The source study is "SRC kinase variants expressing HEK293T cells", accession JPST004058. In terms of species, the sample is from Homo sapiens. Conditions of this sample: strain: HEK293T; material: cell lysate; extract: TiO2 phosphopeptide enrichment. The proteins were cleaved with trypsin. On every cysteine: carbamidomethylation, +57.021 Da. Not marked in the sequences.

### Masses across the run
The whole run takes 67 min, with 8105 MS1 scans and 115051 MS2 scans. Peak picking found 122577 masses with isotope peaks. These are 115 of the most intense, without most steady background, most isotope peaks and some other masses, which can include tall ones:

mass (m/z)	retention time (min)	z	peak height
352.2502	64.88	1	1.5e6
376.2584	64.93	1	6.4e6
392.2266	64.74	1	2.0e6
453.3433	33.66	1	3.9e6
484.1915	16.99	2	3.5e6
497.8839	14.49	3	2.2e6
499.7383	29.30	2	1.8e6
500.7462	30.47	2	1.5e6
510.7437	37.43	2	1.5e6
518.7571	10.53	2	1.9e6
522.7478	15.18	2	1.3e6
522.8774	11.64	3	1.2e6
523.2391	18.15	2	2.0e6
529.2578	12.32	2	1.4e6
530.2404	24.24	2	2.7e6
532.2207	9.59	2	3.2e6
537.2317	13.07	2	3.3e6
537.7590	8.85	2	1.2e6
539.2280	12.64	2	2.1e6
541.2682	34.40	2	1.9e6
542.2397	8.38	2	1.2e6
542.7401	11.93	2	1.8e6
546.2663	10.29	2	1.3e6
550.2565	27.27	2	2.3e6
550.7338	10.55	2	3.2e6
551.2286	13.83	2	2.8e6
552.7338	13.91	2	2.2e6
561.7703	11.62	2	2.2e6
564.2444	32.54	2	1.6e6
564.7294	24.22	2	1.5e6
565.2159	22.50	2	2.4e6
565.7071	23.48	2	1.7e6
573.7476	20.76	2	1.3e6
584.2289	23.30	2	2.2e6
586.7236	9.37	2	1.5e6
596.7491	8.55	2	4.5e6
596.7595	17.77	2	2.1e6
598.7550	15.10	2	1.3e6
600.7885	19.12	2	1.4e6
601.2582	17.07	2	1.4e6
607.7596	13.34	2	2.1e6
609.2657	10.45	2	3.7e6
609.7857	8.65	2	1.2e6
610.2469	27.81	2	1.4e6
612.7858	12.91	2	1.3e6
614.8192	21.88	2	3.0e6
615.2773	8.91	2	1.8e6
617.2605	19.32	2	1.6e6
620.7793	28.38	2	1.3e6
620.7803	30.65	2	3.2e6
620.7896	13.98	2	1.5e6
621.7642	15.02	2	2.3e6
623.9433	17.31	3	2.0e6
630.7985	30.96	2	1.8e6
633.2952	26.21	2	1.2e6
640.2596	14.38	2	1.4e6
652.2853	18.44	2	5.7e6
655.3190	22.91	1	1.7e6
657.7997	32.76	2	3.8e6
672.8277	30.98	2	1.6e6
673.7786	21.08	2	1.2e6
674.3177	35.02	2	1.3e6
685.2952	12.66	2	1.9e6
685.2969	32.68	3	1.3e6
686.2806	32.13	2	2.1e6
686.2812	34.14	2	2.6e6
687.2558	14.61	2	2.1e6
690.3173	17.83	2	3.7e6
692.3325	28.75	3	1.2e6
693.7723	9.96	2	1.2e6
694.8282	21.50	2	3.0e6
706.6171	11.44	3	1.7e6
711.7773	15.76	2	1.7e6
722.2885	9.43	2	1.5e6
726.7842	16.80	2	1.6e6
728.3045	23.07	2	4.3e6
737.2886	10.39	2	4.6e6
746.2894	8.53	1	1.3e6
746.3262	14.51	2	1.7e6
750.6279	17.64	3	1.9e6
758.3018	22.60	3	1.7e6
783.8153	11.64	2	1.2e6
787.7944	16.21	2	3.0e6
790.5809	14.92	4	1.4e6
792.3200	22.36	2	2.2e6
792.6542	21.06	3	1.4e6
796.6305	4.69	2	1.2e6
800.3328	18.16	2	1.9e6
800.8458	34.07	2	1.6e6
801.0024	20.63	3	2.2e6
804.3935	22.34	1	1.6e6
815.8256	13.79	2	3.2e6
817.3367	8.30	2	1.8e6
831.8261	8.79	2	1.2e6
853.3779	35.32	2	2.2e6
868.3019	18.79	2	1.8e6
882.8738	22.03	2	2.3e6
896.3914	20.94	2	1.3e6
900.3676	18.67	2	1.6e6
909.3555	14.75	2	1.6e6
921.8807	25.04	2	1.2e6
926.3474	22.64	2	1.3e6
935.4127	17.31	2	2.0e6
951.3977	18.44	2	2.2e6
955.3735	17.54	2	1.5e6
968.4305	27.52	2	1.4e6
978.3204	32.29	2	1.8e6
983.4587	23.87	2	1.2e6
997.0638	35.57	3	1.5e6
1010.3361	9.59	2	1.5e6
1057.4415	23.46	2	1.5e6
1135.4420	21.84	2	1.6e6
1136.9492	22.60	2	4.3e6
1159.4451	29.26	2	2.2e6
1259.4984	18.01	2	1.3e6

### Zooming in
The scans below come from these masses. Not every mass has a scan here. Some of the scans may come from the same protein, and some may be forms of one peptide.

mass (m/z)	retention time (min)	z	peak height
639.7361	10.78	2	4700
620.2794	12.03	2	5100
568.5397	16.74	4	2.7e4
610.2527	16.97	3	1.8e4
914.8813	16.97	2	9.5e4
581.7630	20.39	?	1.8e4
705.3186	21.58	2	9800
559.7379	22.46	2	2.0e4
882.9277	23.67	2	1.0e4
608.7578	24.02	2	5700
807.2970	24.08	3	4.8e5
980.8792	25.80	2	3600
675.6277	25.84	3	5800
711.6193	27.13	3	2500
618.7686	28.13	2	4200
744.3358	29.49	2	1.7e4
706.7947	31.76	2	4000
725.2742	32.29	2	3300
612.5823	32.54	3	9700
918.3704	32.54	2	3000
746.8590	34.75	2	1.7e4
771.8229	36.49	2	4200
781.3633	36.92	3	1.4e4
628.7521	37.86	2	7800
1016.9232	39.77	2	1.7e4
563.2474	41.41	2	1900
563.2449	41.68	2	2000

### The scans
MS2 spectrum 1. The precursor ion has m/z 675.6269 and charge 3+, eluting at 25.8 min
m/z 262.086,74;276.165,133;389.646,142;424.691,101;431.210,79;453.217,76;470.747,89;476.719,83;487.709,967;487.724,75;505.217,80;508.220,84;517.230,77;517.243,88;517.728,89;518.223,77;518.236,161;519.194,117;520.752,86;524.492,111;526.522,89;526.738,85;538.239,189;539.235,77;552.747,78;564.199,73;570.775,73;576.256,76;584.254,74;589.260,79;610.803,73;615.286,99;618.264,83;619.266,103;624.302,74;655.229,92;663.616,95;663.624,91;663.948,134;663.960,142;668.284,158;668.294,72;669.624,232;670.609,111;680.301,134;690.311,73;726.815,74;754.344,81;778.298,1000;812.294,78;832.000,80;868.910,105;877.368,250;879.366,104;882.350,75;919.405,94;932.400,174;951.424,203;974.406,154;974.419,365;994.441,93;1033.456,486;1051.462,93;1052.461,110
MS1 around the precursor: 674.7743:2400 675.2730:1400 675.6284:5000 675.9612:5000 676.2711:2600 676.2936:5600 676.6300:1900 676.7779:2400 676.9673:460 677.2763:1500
Leading candidate: ECLQHPGGATPVCVY(ph)TR (99%)
Peak labels:
- 262.09: a2
- 276.17: y2
- 389.65: y5^2
- 487.71: y7^2
- 517.23: b10-H2O^2
- 517.73: b10-NH3^2
- 519.19: y3
- 538.24: y8^2
- 539.24: internal CLQH
- 615.29: b12-H2O^2
- 618.26: y4
- 624.30: b12^2
- 668.28: b5
- 669.62: p-H2O^3
- 778.30: y5
- 877.37: y6
- 879.37: b8
- 932.40: b9-H2O
- 974.42: y7
- 1033.46: b10-H2O
- 1051.46: b10
- 1052.46: b10 13C

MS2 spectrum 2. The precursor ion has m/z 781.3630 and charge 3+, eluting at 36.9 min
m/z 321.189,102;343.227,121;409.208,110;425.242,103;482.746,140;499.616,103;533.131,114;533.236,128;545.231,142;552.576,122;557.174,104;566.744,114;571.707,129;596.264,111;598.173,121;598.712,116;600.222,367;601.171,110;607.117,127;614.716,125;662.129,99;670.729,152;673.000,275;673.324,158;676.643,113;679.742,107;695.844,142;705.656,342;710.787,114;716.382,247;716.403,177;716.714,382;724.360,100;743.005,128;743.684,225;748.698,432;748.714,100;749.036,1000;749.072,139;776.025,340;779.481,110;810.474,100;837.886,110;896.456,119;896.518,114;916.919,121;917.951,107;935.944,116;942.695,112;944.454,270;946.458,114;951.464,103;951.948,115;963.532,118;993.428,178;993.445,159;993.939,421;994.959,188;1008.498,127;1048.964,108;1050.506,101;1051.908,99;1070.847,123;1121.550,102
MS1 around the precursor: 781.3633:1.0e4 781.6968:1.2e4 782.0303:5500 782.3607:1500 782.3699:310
Leading candidate: DLKPENILCES(ph)PEKVS(ph)PVK (60%)
Peak labels:
- 748.70: p-H3PO4^3
- 749.04: p-H3PO4^3 13C
- 916.92: b15^2
- 944.45: y16-H3PO4^2
- 946.46: y8-NH3
- 993.45: y16^2
- 1008.50: y17-H3PO4^2
- 1048.96: b17^2

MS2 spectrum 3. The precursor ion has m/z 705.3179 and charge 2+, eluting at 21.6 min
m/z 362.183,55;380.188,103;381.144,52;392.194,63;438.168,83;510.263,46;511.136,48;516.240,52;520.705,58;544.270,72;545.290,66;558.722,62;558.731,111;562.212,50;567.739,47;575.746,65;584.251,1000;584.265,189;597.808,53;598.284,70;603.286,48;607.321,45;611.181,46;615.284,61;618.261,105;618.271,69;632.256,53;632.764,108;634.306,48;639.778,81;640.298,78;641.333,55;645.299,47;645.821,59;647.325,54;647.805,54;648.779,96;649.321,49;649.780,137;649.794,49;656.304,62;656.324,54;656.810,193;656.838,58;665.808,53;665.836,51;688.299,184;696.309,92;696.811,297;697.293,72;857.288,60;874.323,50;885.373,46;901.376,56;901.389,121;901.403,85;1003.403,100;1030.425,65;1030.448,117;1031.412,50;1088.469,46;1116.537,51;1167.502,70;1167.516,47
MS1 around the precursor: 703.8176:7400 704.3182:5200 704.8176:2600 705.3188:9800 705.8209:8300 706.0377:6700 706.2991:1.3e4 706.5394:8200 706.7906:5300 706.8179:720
Leading candidate: LEHEY(ph)IHNFK (99%)
Peak labels:
- 362.18: b3-H2O
- 380.19: b3
- 545.29: y4
- 558.73: b8^2
- 575.75: y8-NH3^2
- 584.25: y8^2
- 632.26: b9^2
- 639.78: y9-H2O^2
- 641.33: y5-NH3
- 648.78: y9^2
- 656.32: p-H3PO4^2
- 696.31: p-H2O^2
- 696.81: p-NH3^2
- 901.40: y6
- 1030.45: y7
- 1167.50: y8

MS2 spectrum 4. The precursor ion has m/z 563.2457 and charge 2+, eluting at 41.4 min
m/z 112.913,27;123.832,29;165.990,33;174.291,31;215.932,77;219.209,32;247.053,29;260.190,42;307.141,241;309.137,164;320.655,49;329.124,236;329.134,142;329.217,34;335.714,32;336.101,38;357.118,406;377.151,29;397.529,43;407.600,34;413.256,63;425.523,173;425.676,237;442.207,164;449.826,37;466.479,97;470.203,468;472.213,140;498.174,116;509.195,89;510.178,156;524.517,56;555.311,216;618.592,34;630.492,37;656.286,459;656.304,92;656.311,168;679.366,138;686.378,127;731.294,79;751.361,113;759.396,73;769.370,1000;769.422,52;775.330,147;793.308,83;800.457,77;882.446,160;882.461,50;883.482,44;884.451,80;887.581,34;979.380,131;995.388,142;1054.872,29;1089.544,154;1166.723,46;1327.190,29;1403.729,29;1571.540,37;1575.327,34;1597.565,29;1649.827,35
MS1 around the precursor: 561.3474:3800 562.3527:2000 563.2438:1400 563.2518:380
Leading candidate: Y(ph)LLWYCK (99%)
Peak labels:
- 307.14: y2
- 329.12: a2
- 357.12: b2
- 413.26: internal LLW
- 442.21: a3
- 470.20: b3
- 510.18: internal WYC
- 656.29: b4
- 769.37: y5
- 882.46: y6
- 979.38: b6

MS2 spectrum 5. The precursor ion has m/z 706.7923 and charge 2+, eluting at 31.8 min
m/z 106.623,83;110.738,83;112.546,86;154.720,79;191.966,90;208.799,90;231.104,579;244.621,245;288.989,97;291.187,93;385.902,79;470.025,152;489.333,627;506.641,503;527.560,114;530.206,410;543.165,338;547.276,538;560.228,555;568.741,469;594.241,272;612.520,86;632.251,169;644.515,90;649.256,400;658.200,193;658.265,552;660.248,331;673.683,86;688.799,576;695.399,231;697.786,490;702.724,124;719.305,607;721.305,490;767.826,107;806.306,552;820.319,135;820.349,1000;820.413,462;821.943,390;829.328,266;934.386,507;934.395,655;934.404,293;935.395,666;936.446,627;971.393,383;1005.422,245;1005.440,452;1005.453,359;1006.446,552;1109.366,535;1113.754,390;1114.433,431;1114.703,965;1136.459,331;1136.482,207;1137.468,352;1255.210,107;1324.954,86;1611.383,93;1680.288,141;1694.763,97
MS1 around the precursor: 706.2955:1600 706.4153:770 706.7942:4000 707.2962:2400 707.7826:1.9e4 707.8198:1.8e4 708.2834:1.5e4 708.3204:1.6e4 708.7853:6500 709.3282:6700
Leading candidate: EFMANTESY(ph)LK (95%)
Peak labels:
- 560.23: y9-NH3^2
- 568.74: y9^2
- 697.79: p-H2O^2
- 719.31: y5
- 806.31: b7-NH3
- 820.35: y6
- 934.40: y7
- 935.40: y7 13C
- 1005.42: y8
- 1136.46: y9
- 1137.47: y9 13C

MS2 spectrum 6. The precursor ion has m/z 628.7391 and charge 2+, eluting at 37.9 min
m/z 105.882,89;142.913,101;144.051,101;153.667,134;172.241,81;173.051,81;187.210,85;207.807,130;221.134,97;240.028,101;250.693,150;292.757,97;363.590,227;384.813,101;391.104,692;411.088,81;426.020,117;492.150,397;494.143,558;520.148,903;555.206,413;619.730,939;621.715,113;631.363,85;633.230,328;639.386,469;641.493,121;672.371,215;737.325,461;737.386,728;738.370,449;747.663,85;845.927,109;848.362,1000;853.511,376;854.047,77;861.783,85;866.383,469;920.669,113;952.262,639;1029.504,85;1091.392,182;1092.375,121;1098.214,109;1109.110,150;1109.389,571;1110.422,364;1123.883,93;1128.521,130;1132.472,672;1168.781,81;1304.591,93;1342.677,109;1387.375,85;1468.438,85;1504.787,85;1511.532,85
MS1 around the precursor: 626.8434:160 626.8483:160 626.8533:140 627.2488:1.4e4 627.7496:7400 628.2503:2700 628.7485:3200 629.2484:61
Leading candidate: FY(ph)EFY(ph)LSK (90%)
Peak labels:
- 391.10: b2
- 492.15: a3
- 520.15: b3
- 555.21: y7^2
- 619.73: p-H2O^2
- 633.23: internal EFY(ph)L
- 737.33: y5
- 848.36: y6-H2O
- 866.38: y6
- 1091.39: y7-H2O
- 1092.38: y7-NH3
- 1109.39: y7

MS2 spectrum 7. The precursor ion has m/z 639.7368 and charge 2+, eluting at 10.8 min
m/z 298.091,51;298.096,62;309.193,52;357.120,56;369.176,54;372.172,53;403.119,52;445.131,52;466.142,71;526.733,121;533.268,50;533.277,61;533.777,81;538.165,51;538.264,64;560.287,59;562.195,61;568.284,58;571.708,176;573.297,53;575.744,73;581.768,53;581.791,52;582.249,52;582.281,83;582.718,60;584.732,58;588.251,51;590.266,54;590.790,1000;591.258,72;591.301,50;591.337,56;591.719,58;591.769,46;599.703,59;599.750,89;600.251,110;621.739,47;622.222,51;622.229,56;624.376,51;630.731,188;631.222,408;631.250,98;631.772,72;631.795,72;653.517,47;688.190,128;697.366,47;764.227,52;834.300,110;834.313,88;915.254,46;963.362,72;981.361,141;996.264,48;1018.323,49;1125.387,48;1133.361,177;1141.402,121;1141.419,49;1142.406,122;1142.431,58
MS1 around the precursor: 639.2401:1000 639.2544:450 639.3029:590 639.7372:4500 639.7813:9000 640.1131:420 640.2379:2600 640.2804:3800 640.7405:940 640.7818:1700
Leading candidate: HCFY(ph)QNSDK (99%)
Peak labels:
- 298.10: b2
- 562.20: y8-H2O^2
- 630.73: p-H2O^2
- 631.22: p-NH3^2
- 688.19: b4
- 834.30: y6
- 963.36: y7-H2O
- 981.36: y7
- 1141.40: y8
- 1142.41: y8 13C

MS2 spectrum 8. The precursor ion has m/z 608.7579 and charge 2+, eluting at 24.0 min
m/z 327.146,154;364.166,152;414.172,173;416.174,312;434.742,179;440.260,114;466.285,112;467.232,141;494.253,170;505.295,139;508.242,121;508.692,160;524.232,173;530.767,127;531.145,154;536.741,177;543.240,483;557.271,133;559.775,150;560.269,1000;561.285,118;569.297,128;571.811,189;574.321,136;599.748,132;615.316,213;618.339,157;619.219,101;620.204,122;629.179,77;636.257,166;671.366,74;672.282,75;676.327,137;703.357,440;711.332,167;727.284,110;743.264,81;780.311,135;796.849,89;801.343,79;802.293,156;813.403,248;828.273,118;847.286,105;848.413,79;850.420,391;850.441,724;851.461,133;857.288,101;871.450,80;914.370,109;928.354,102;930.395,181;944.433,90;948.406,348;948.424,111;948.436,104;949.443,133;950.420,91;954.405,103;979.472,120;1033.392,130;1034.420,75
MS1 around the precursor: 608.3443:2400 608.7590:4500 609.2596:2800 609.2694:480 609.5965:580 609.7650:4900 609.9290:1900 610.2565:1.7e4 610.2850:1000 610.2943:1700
Leading candidate: MHFES(ph)GSTLK (75%); MHFESGS(ph)TLK (20%); MHFESGST(ph)LK (5%)
Positional isomers that this scan does not fully resolve.
Peak labels for the first candidate:
- 416.17: b3
- 494.25: y9-H3PO4^2
- 505.30: y5
- 543.24: y9^2
- 559.78: p-H3PO4^2
- 574.32: y6-H3PO4
- 599.75: p-H2O^2
- 703.36: y7-H3PO4
- 801.34: y7
- 850.42: y8-H3PO4
- 930.40: y8-H2O
- 948.41: y8

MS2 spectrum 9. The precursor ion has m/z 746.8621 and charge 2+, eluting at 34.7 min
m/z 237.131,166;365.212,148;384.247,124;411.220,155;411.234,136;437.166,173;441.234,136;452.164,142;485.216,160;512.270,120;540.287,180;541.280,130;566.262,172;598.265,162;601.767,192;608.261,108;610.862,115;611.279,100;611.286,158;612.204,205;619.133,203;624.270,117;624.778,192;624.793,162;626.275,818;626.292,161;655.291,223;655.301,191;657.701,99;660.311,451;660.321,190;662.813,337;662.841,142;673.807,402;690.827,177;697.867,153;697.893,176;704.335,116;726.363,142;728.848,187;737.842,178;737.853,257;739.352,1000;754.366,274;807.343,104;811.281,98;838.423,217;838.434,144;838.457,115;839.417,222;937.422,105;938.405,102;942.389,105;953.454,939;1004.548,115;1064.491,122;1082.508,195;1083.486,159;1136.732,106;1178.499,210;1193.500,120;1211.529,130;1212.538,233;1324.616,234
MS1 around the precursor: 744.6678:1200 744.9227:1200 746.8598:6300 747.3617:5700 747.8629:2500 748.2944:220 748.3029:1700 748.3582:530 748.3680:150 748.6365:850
Leading candidate: PALEEDVIY(ph)HVK (99%)
Peak labels:
- 411.22: b4
- 608.26: y4-H2O
- 624.27: b10^2
- 626.28: y4
- 655.29: b6
- 662.81: y10^2
- 673.81: b11^2
- 697.87: p-H3PO4^2
- 726.36: a7
- 737.85: p-H2O^2
- 739.35: y5
- 754.37: b7
- 838.42: y6
- 953.45: y7
- 1064.49: y8-H2O
- 1082.51: y8
- 1193.50: y9-H2O
- 1211.53: y9
- 1324.62: y10

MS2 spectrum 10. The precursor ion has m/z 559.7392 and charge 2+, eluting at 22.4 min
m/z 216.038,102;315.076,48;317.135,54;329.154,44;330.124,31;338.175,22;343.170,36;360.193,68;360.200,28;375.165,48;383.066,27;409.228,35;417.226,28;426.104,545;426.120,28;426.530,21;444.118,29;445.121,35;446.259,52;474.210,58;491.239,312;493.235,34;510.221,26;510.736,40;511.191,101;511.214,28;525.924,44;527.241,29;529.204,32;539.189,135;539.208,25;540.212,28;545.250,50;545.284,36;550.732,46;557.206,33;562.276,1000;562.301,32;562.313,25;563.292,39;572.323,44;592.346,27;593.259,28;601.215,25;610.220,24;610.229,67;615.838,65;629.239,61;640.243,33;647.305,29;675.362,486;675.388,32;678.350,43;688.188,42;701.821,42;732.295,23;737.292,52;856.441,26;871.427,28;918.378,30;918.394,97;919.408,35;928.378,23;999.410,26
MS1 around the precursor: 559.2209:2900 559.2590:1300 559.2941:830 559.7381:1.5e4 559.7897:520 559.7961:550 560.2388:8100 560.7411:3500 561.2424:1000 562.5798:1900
Leading candidate: EAY(ph)IAMGQR (99%)
Peak labels:
- 315.08: internal AY(ph)
- 343.17: y3-NH3
- 360.20: y3
- 426.10: b3-H2O
- 444.12: b3
- 474.21: y4-NH3
- 491.24: y4
- 529.20: a4
- 539.19: b4-H2O
- 545.25: y5-NH3
- 550.73: p-H2O^2
- 557.21: b4
- 562.28: y5
- 610.23: b5-H2O
- 675.36: y6
- 918.39: y7

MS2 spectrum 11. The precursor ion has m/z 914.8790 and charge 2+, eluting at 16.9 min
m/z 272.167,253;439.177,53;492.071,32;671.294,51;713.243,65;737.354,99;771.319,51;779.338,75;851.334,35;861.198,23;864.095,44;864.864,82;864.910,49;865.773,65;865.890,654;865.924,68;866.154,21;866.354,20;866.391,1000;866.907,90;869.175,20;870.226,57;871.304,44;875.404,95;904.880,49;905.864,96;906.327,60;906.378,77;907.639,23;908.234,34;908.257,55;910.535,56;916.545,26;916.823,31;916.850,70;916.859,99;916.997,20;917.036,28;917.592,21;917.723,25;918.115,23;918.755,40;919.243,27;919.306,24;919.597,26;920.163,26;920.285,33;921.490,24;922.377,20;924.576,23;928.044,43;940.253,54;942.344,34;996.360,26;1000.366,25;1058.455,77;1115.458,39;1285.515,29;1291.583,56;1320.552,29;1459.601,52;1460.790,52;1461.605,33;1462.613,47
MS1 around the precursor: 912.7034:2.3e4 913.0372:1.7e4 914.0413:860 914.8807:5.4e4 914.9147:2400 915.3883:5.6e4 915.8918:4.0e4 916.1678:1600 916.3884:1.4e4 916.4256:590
Leading candidate: REEEEQQEGGFAS(ph)PR (90%)
Peak labels:
- 272.17: y2
- 439.18: y3
- 771.32: y7
- 865.89: p-H3PO4^2
- 905.86: p-H2O^2
- 906.38: p-NH3^2
- 1058.46: b8
- 1115.46: b9
- 1285.52: y11
- 1459.60: b13-H3PO4

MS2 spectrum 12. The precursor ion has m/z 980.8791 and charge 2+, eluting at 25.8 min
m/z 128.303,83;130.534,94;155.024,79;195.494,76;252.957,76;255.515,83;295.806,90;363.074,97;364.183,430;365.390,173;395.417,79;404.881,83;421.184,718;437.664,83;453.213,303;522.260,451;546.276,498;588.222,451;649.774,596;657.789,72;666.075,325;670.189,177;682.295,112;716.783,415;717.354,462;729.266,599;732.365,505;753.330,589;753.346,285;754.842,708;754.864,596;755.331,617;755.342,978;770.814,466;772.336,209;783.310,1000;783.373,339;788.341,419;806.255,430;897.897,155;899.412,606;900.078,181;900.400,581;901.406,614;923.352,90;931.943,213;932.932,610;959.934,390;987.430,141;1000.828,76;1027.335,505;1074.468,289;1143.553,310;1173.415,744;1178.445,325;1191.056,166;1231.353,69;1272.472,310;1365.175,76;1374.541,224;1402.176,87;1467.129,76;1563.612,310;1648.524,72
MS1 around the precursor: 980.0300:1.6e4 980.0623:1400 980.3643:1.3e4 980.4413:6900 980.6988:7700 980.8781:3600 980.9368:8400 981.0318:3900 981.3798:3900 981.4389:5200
Leading candidate: SADEGQTVFY(ph)TCTNCK (90%)
Peak labels:
- 421.18: y3
- 588.22: b6
- 783.31: y6
- 788.34: b8
- 1173.42: y8
- 1178.45: b10
- 1272.47: y9

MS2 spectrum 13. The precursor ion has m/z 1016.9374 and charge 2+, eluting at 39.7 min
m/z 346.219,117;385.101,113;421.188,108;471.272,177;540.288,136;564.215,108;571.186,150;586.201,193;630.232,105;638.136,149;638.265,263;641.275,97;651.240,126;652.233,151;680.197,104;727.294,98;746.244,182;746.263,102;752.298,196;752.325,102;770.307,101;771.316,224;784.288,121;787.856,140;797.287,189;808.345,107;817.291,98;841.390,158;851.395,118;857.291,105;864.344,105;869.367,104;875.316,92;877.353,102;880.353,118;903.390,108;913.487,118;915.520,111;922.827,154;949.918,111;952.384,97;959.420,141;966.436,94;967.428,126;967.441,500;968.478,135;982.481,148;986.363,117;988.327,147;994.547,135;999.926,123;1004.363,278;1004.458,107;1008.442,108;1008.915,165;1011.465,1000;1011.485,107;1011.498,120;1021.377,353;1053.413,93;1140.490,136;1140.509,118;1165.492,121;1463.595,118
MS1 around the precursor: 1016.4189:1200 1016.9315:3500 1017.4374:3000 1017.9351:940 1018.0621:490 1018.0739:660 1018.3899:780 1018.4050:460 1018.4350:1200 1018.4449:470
Leading candidate: ELY(ph)ANVVLGDDSLNDCR (90%)
Peak labels:
- 564.22: y4
- 752.30: b6-H2O
- 770.31: b6
- 841.39: a7
- 869.37: b7
- 982.48: b8
- 1008.44: p-NH3^2

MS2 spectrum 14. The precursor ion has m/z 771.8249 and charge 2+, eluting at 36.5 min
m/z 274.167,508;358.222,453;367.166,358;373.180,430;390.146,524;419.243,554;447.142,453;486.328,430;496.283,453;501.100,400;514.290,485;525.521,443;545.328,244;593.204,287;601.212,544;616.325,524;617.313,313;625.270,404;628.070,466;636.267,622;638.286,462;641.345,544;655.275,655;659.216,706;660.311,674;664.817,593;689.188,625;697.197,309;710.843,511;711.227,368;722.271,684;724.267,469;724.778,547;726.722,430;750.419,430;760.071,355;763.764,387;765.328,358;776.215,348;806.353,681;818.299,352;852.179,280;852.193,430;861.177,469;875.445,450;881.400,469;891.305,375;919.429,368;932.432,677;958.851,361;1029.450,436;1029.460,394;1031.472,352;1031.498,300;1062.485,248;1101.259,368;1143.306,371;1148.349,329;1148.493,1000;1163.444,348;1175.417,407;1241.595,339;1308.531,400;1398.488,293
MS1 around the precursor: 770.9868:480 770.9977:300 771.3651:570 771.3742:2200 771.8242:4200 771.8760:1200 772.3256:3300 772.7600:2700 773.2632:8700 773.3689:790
Leading candidate: SFCSEGCVLLY(ph)K (90%)
Peak labels:
- 390.15: y2
- 593.20: b5-H2O
- 932.43: y7
- 1148.49: y9
- 1308.53: y10

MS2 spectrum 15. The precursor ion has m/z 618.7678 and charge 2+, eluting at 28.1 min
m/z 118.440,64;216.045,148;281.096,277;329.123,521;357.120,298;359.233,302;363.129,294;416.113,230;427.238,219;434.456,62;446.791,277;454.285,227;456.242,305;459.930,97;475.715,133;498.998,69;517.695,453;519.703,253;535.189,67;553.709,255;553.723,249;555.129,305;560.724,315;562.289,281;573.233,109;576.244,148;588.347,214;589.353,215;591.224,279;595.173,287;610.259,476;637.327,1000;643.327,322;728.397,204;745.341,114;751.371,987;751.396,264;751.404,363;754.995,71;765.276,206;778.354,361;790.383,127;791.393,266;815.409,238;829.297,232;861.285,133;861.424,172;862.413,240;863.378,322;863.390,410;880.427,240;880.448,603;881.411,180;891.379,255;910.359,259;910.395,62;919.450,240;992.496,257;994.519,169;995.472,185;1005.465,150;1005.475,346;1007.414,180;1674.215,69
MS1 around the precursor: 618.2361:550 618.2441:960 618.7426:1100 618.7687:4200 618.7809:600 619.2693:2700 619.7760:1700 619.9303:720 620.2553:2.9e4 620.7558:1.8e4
Leading candidate: Y(ph)LENYDAIR (99%)
Peak labels:
- 329.12: a2
- 357.12: b2
- 610.26: p-NH3^2
- 637.33: y5
- 751.37: y6
- 863.39: y7-NH3

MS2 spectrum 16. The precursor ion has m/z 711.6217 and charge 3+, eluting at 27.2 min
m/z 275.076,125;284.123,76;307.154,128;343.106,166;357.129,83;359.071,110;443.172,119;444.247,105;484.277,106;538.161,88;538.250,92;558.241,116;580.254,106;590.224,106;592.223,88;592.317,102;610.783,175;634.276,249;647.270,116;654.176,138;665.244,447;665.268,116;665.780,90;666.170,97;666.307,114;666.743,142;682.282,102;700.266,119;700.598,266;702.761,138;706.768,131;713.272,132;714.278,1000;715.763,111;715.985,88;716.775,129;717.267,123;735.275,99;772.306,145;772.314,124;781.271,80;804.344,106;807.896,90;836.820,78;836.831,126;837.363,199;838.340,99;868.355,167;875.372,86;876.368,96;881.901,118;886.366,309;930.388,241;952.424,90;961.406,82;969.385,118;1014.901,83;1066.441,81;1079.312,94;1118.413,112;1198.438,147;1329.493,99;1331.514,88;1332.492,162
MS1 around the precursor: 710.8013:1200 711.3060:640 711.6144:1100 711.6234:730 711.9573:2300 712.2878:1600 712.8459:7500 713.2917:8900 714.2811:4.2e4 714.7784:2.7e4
Leading candidate: NCSVELTPDY(ph)SMESHQR (85%)
Peak labels:
- 275.08: b2
- 443.17: b4-H2O
- 590.22: b5
- 665.24: y10^2
- 706.77: y11-H2O^2
- 715.76: y11^2
- 772.31: y12^2
- 804.34: b7
- 836.83: y13^2
- 886.37: y14^2
- 1329.49: y10

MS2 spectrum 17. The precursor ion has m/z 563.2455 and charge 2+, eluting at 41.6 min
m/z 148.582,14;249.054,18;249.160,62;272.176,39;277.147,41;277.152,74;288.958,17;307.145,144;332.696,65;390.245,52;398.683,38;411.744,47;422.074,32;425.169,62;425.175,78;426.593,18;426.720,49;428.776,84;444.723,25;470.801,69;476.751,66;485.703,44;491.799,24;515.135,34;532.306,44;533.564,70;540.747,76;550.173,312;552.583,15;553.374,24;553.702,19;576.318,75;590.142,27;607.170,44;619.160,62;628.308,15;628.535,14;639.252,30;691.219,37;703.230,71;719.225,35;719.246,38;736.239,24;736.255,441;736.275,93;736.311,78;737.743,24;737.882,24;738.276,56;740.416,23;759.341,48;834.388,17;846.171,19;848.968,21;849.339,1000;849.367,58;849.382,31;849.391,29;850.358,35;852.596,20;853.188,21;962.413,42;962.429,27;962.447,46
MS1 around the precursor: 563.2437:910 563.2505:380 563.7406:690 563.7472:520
Leading candidate: YLLWY(ph)CK (99%)
Peak labels:
- 249.16: a2
- 277.15: b2
- 307.15: y2
- 390.25: b3
- 425.17: y5^2
- 550.17: y3
- 576.32: b4
- 703.23: internal LWY(ph)C
- 719.23: y4-NH3
- 736.26: y4
- 849.34: y5
- 962.41: y6

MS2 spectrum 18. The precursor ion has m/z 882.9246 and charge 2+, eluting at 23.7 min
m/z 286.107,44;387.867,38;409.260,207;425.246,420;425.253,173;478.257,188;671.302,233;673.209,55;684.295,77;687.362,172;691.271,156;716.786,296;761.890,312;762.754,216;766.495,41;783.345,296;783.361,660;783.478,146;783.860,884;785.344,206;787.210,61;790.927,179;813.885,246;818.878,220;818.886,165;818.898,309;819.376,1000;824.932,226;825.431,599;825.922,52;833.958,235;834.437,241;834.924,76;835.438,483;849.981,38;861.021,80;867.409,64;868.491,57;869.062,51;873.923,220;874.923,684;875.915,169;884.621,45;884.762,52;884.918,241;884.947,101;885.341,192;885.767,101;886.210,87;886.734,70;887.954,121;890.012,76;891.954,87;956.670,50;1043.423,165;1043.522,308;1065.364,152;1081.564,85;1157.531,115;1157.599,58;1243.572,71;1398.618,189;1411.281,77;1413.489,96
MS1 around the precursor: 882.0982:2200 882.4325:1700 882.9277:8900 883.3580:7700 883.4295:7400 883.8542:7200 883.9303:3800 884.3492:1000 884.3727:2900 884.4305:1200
Leading candidate: KAPAGPSLEETSVS(ph)SPK (40%); KAPAGPSLEETSVSS(ph)PK (30%); KAPAGPSLEETS(ph)VSSPK (20%)
Positional isomers that this scan does not fully resolve.
Peak labels for the first candidate:
- 425.25: b5
- 684.30: y6
- 687.36: y7-H3PO4
- 783.36: y15^2
- 783.86: y15^2 13C
- 785.34: y7
- 818.88: y16^2
- 834.44: b9-NH3
- 873.92: p-H2O^2
- 1043.42: y9
- 1081.56: b11

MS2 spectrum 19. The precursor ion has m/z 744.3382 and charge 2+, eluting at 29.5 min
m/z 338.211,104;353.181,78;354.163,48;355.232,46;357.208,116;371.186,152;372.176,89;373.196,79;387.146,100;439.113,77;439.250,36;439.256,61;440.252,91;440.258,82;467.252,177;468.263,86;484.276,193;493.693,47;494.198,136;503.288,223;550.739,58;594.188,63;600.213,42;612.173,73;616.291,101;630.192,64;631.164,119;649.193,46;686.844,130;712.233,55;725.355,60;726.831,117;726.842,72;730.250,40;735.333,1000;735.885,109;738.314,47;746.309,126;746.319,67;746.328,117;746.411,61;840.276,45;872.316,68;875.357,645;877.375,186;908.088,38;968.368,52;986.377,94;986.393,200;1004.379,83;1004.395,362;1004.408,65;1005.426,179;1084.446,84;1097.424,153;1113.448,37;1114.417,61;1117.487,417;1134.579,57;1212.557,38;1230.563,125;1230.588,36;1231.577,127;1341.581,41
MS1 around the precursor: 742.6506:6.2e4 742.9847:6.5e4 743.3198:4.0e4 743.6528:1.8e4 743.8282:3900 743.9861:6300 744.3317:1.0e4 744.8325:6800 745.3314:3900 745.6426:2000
Leading candidate: QELLEEY(ph)EQVK (99%)
Peak labels:
- 353.18: b3-H2O
- 354.16: b3-NH3
- 357.21: y3-NH3
- 371.19: b3
- 372.18: internal LEE
- 467.25: b4-NH3
- 484.28: b4
- 493.69: y7-H2O^2
- 494.20: y7-NH3^2
- 503.29: y4
- 550.74: y8-NH3^2
- 631.16: internal EEY(ph)E
- 735.33: p-H2O^2
- 746.31: y5
- 875.36: y6
- 968.37: b7-NH3
- 986.39: y7-H2O
- 1004.40: y7
- 1097.42: b8-NH3
- 1114.42: b8
- 1117.49: y8
- 1212.56: y9-H2O
- 1230.56: y9
- 1231.58: y9 13C
- 1341.58: b10

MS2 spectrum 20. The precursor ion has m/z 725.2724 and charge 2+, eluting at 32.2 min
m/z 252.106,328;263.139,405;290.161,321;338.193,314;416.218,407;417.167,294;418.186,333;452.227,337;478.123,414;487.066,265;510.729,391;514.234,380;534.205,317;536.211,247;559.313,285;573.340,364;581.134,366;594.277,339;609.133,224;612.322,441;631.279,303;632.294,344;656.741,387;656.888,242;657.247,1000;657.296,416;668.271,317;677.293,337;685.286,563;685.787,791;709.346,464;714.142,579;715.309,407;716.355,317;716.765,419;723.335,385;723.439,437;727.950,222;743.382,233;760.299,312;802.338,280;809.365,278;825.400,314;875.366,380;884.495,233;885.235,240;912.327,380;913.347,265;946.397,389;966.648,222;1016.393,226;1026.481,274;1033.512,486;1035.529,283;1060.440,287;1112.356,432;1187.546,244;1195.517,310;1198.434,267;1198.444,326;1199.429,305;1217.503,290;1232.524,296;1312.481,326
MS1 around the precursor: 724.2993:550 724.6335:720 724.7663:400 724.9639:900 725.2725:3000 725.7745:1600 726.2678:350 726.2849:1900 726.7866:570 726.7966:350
Leading candidate: HNY(ph)Y(ph)FINYR (90%)
Peak labels:
- 252.11: b2
- 452.23: y3
- 656.74: y8^2
- 716.77: p-NH3^2
- 885.24: b5
- 1112.36: b7
- 1198.43: y7
- 1199.43: y7 13C
- 1312.48: y8

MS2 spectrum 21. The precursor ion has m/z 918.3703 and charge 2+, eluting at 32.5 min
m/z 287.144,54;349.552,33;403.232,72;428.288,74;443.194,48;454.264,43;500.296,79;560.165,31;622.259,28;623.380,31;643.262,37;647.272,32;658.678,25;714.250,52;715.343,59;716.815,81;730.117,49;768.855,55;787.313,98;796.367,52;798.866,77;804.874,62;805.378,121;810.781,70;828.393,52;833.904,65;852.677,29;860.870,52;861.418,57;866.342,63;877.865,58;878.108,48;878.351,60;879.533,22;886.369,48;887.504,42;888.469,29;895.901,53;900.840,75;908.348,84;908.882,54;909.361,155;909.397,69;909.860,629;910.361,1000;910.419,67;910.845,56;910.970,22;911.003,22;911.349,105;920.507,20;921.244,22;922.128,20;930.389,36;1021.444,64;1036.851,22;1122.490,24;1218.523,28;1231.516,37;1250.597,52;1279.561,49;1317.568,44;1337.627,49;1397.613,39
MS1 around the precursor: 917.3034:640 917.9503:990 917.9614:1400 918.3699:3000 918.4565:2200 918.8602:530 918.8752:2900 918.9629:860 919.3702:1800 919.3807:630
Leading candidate: QM(ox)EDGHTLFDY(ph)EVR (85%)
Peak labels:
- 403.23: y3
- 560.17: b5-NH3
- 714.25: b6
- 886.37: p-CH4SO^2
- 908.35: y6
- 909.36: p-H2O^2
- 909.86: p-NH3^2
- 910.36: b8-H2O
- 911.35: b8-NH3
- 1021.44: y7
- 1122.49: y8

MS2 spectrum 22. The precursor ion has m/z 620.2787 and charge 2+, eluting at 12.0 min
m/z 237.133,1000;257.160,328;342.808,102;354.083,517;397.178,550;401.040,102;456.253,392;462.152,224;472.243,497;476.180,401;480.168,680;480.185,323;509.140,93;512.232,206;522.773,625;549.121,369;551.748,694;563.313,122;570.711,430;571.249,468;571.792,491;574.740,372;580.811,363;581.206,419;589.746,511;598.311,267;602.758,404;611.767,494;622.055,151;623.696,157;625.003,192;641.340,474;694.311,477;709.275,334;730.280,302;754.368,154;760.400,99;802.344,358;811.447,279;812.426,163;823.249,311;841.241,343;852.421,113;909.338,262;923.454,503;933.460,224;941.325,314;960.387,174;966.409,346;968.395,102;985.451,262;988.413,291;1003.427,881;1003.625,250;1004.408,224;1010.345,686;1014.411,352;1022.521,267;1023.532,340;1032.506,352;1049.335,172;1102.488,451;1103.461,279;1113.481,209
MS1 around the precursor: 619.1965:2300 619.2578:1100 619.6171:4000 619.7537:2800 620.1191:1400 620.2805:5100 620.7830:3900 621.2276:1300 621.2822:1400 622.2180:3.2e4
Leading candidate: HVY(ph)TQQEVR (99%)
Peak labels:
- 237.13: b2
- 257.16: y2-NH3
- 462.15: b3-H2O
- 480.17: b3
- 551.75: y8^2
- 581.21: b4
- 611.77: p-NH3^2
- 641.34: y5-H2O
- 709.28: b5
- 760.40: y6
- 1003.43: y7
- 1102.49: y8

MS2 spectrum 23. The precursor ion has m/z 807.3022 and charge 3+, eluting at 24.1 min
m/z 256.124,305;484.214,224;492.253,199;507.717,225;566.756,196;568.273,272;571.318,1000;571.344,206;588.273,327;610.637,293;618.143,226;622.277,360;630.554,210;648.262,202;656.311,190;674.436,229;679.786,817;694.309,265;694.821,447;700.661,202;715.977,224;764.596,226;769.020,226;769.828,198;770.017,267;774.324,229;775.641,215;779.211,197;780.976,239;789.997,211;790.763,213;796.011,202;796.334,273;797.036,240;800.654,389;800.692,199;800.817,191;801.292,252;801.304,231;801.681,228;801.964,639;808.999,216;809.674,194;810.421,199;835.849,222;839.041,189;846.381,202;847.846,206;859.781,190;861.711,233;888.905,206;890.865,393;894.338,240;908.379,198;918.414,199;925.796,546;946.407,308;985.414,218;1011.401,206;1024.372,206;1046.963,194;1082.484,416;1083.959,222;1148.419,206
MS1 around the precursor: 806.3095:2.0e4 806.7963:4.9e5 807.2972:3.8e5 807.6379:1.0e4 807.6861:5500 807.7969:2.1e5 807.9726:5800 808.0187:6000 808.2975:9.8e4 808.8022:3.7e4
Leading candidate: KFY(ph)DANY(ph)DGKEY(ph)DPVEAR (45%)
Peak labels:
- 571.32: y5
- 622.28: y10^2
- 679.79: y11^2
- 801.29: b6-H2O
- 801.30: y12^2

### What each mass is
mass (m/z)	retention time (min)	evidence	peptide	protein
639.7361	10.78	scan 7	HCFY(ph)QNSDK	ESCO2
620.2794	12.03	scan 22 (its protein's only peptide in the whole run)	HVY(ph)TQQEVR	FIG4 (rests on one peptide)
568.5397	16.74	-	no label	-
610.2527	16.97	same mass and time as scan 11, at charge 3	REEEEQQEGGFAS(ph)PR	UHRF1
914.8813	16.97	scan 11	REEEEQQEGGFAS(ph)PR	UHRF1
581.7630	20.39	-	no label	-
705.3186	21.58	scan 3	LEHEY(ph)IHNFK	MAPRE2 (or a close relative)
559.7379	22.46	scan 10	EAY(ph)IAMGQR	GTF2E1
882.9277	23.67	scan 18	KAPAGPSLEETSVS(ph)SPK (site uncertain)	HEATR6
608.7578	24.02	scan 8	MHFES(ph)GSTLK (site uncertain)	UCHL3
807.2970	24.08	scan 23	KFY(ph)DANY(ph)DGKEY(ph)DPVEAR (only a guess)	MAPRE2, if the peptide is right
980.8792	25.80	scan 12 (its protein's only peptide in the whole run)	SADEGQTVFY(ph)TCTNCK	POLR1H (rests on one peptide)
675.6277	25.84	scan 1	ECLQHPGGATPVCVY(ph)TR	ASPSCR1
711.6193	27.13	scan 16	NCSVELTPDY(ph)SMESHQR	SGSM3
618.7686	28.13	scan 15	Y(ph)LENYDAIR	UCHL3
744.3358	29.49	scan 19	QELLEEY(ph)EQVK	KATNAL1
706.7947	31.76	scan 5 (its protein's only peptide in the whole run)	EFMANTESY(ph)LK	GINS4 (rests on one peptide)
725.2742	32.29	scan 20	HNY(ph)Y(ph)FINYR	GTF2E1
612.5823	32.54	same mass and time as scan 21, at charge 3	QM(ox)EDGHTLFDY(ph)EVR	UHRF1
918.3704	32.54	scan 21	QM(ox)EDGHTLFDY(ph)EVR	UHRF1
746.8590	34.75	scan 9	PALEEDVIY(ph)HVK	UHRF1
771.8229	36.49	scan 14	SFCSEGCVLLY(ph)K	ZMYM3
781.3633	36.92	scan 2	DLKPENILCES(ph)PEKVS(ph)PVK (uncertain)	MKNK1, if the peptide is right
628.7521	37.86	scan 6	FY(ph)EFY(ph)LSK	ZMYM3
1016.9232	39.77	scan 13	ELY(ph)ANVVLGDDSLNDCR	UHRF1
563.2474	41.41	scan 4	Y(ph)LLWYCK	ZMYM3
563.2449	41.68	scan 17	YLLWY(ph)CK	ZMYM3

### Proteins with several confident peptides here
- Scans 4, 6, 14 and 17: 3 peptides of Zinc finger MYM-type protein 3 (ZMYM3, Q14202). These scans cover residues 654-665, 710-716 and 1299-1306 of its 1370 residues.
- Scans 8 and 15: 2 peptides of Ubiquitin carboxyl-terminal hydrolase isozyme L3 (UCHL3, P15374). These scans cover residues 111-120 and 137-145 of its 230 residues.
- Scans 9, 11, 13 and 21: 4 peptides of E3 ubiquitin-protein ligase UHRF1 (UHRF1, Q96T88). These scans cover residues 51-64, 176-187, 254-270 and 627-641 of its 793 residues.
- Scans 10 and 20: 2 peptides of General transcription factor IIE subunit 1 (GTF2E1, P29083). These scans cover residues 89-97 and 424-432 of its 439 residues.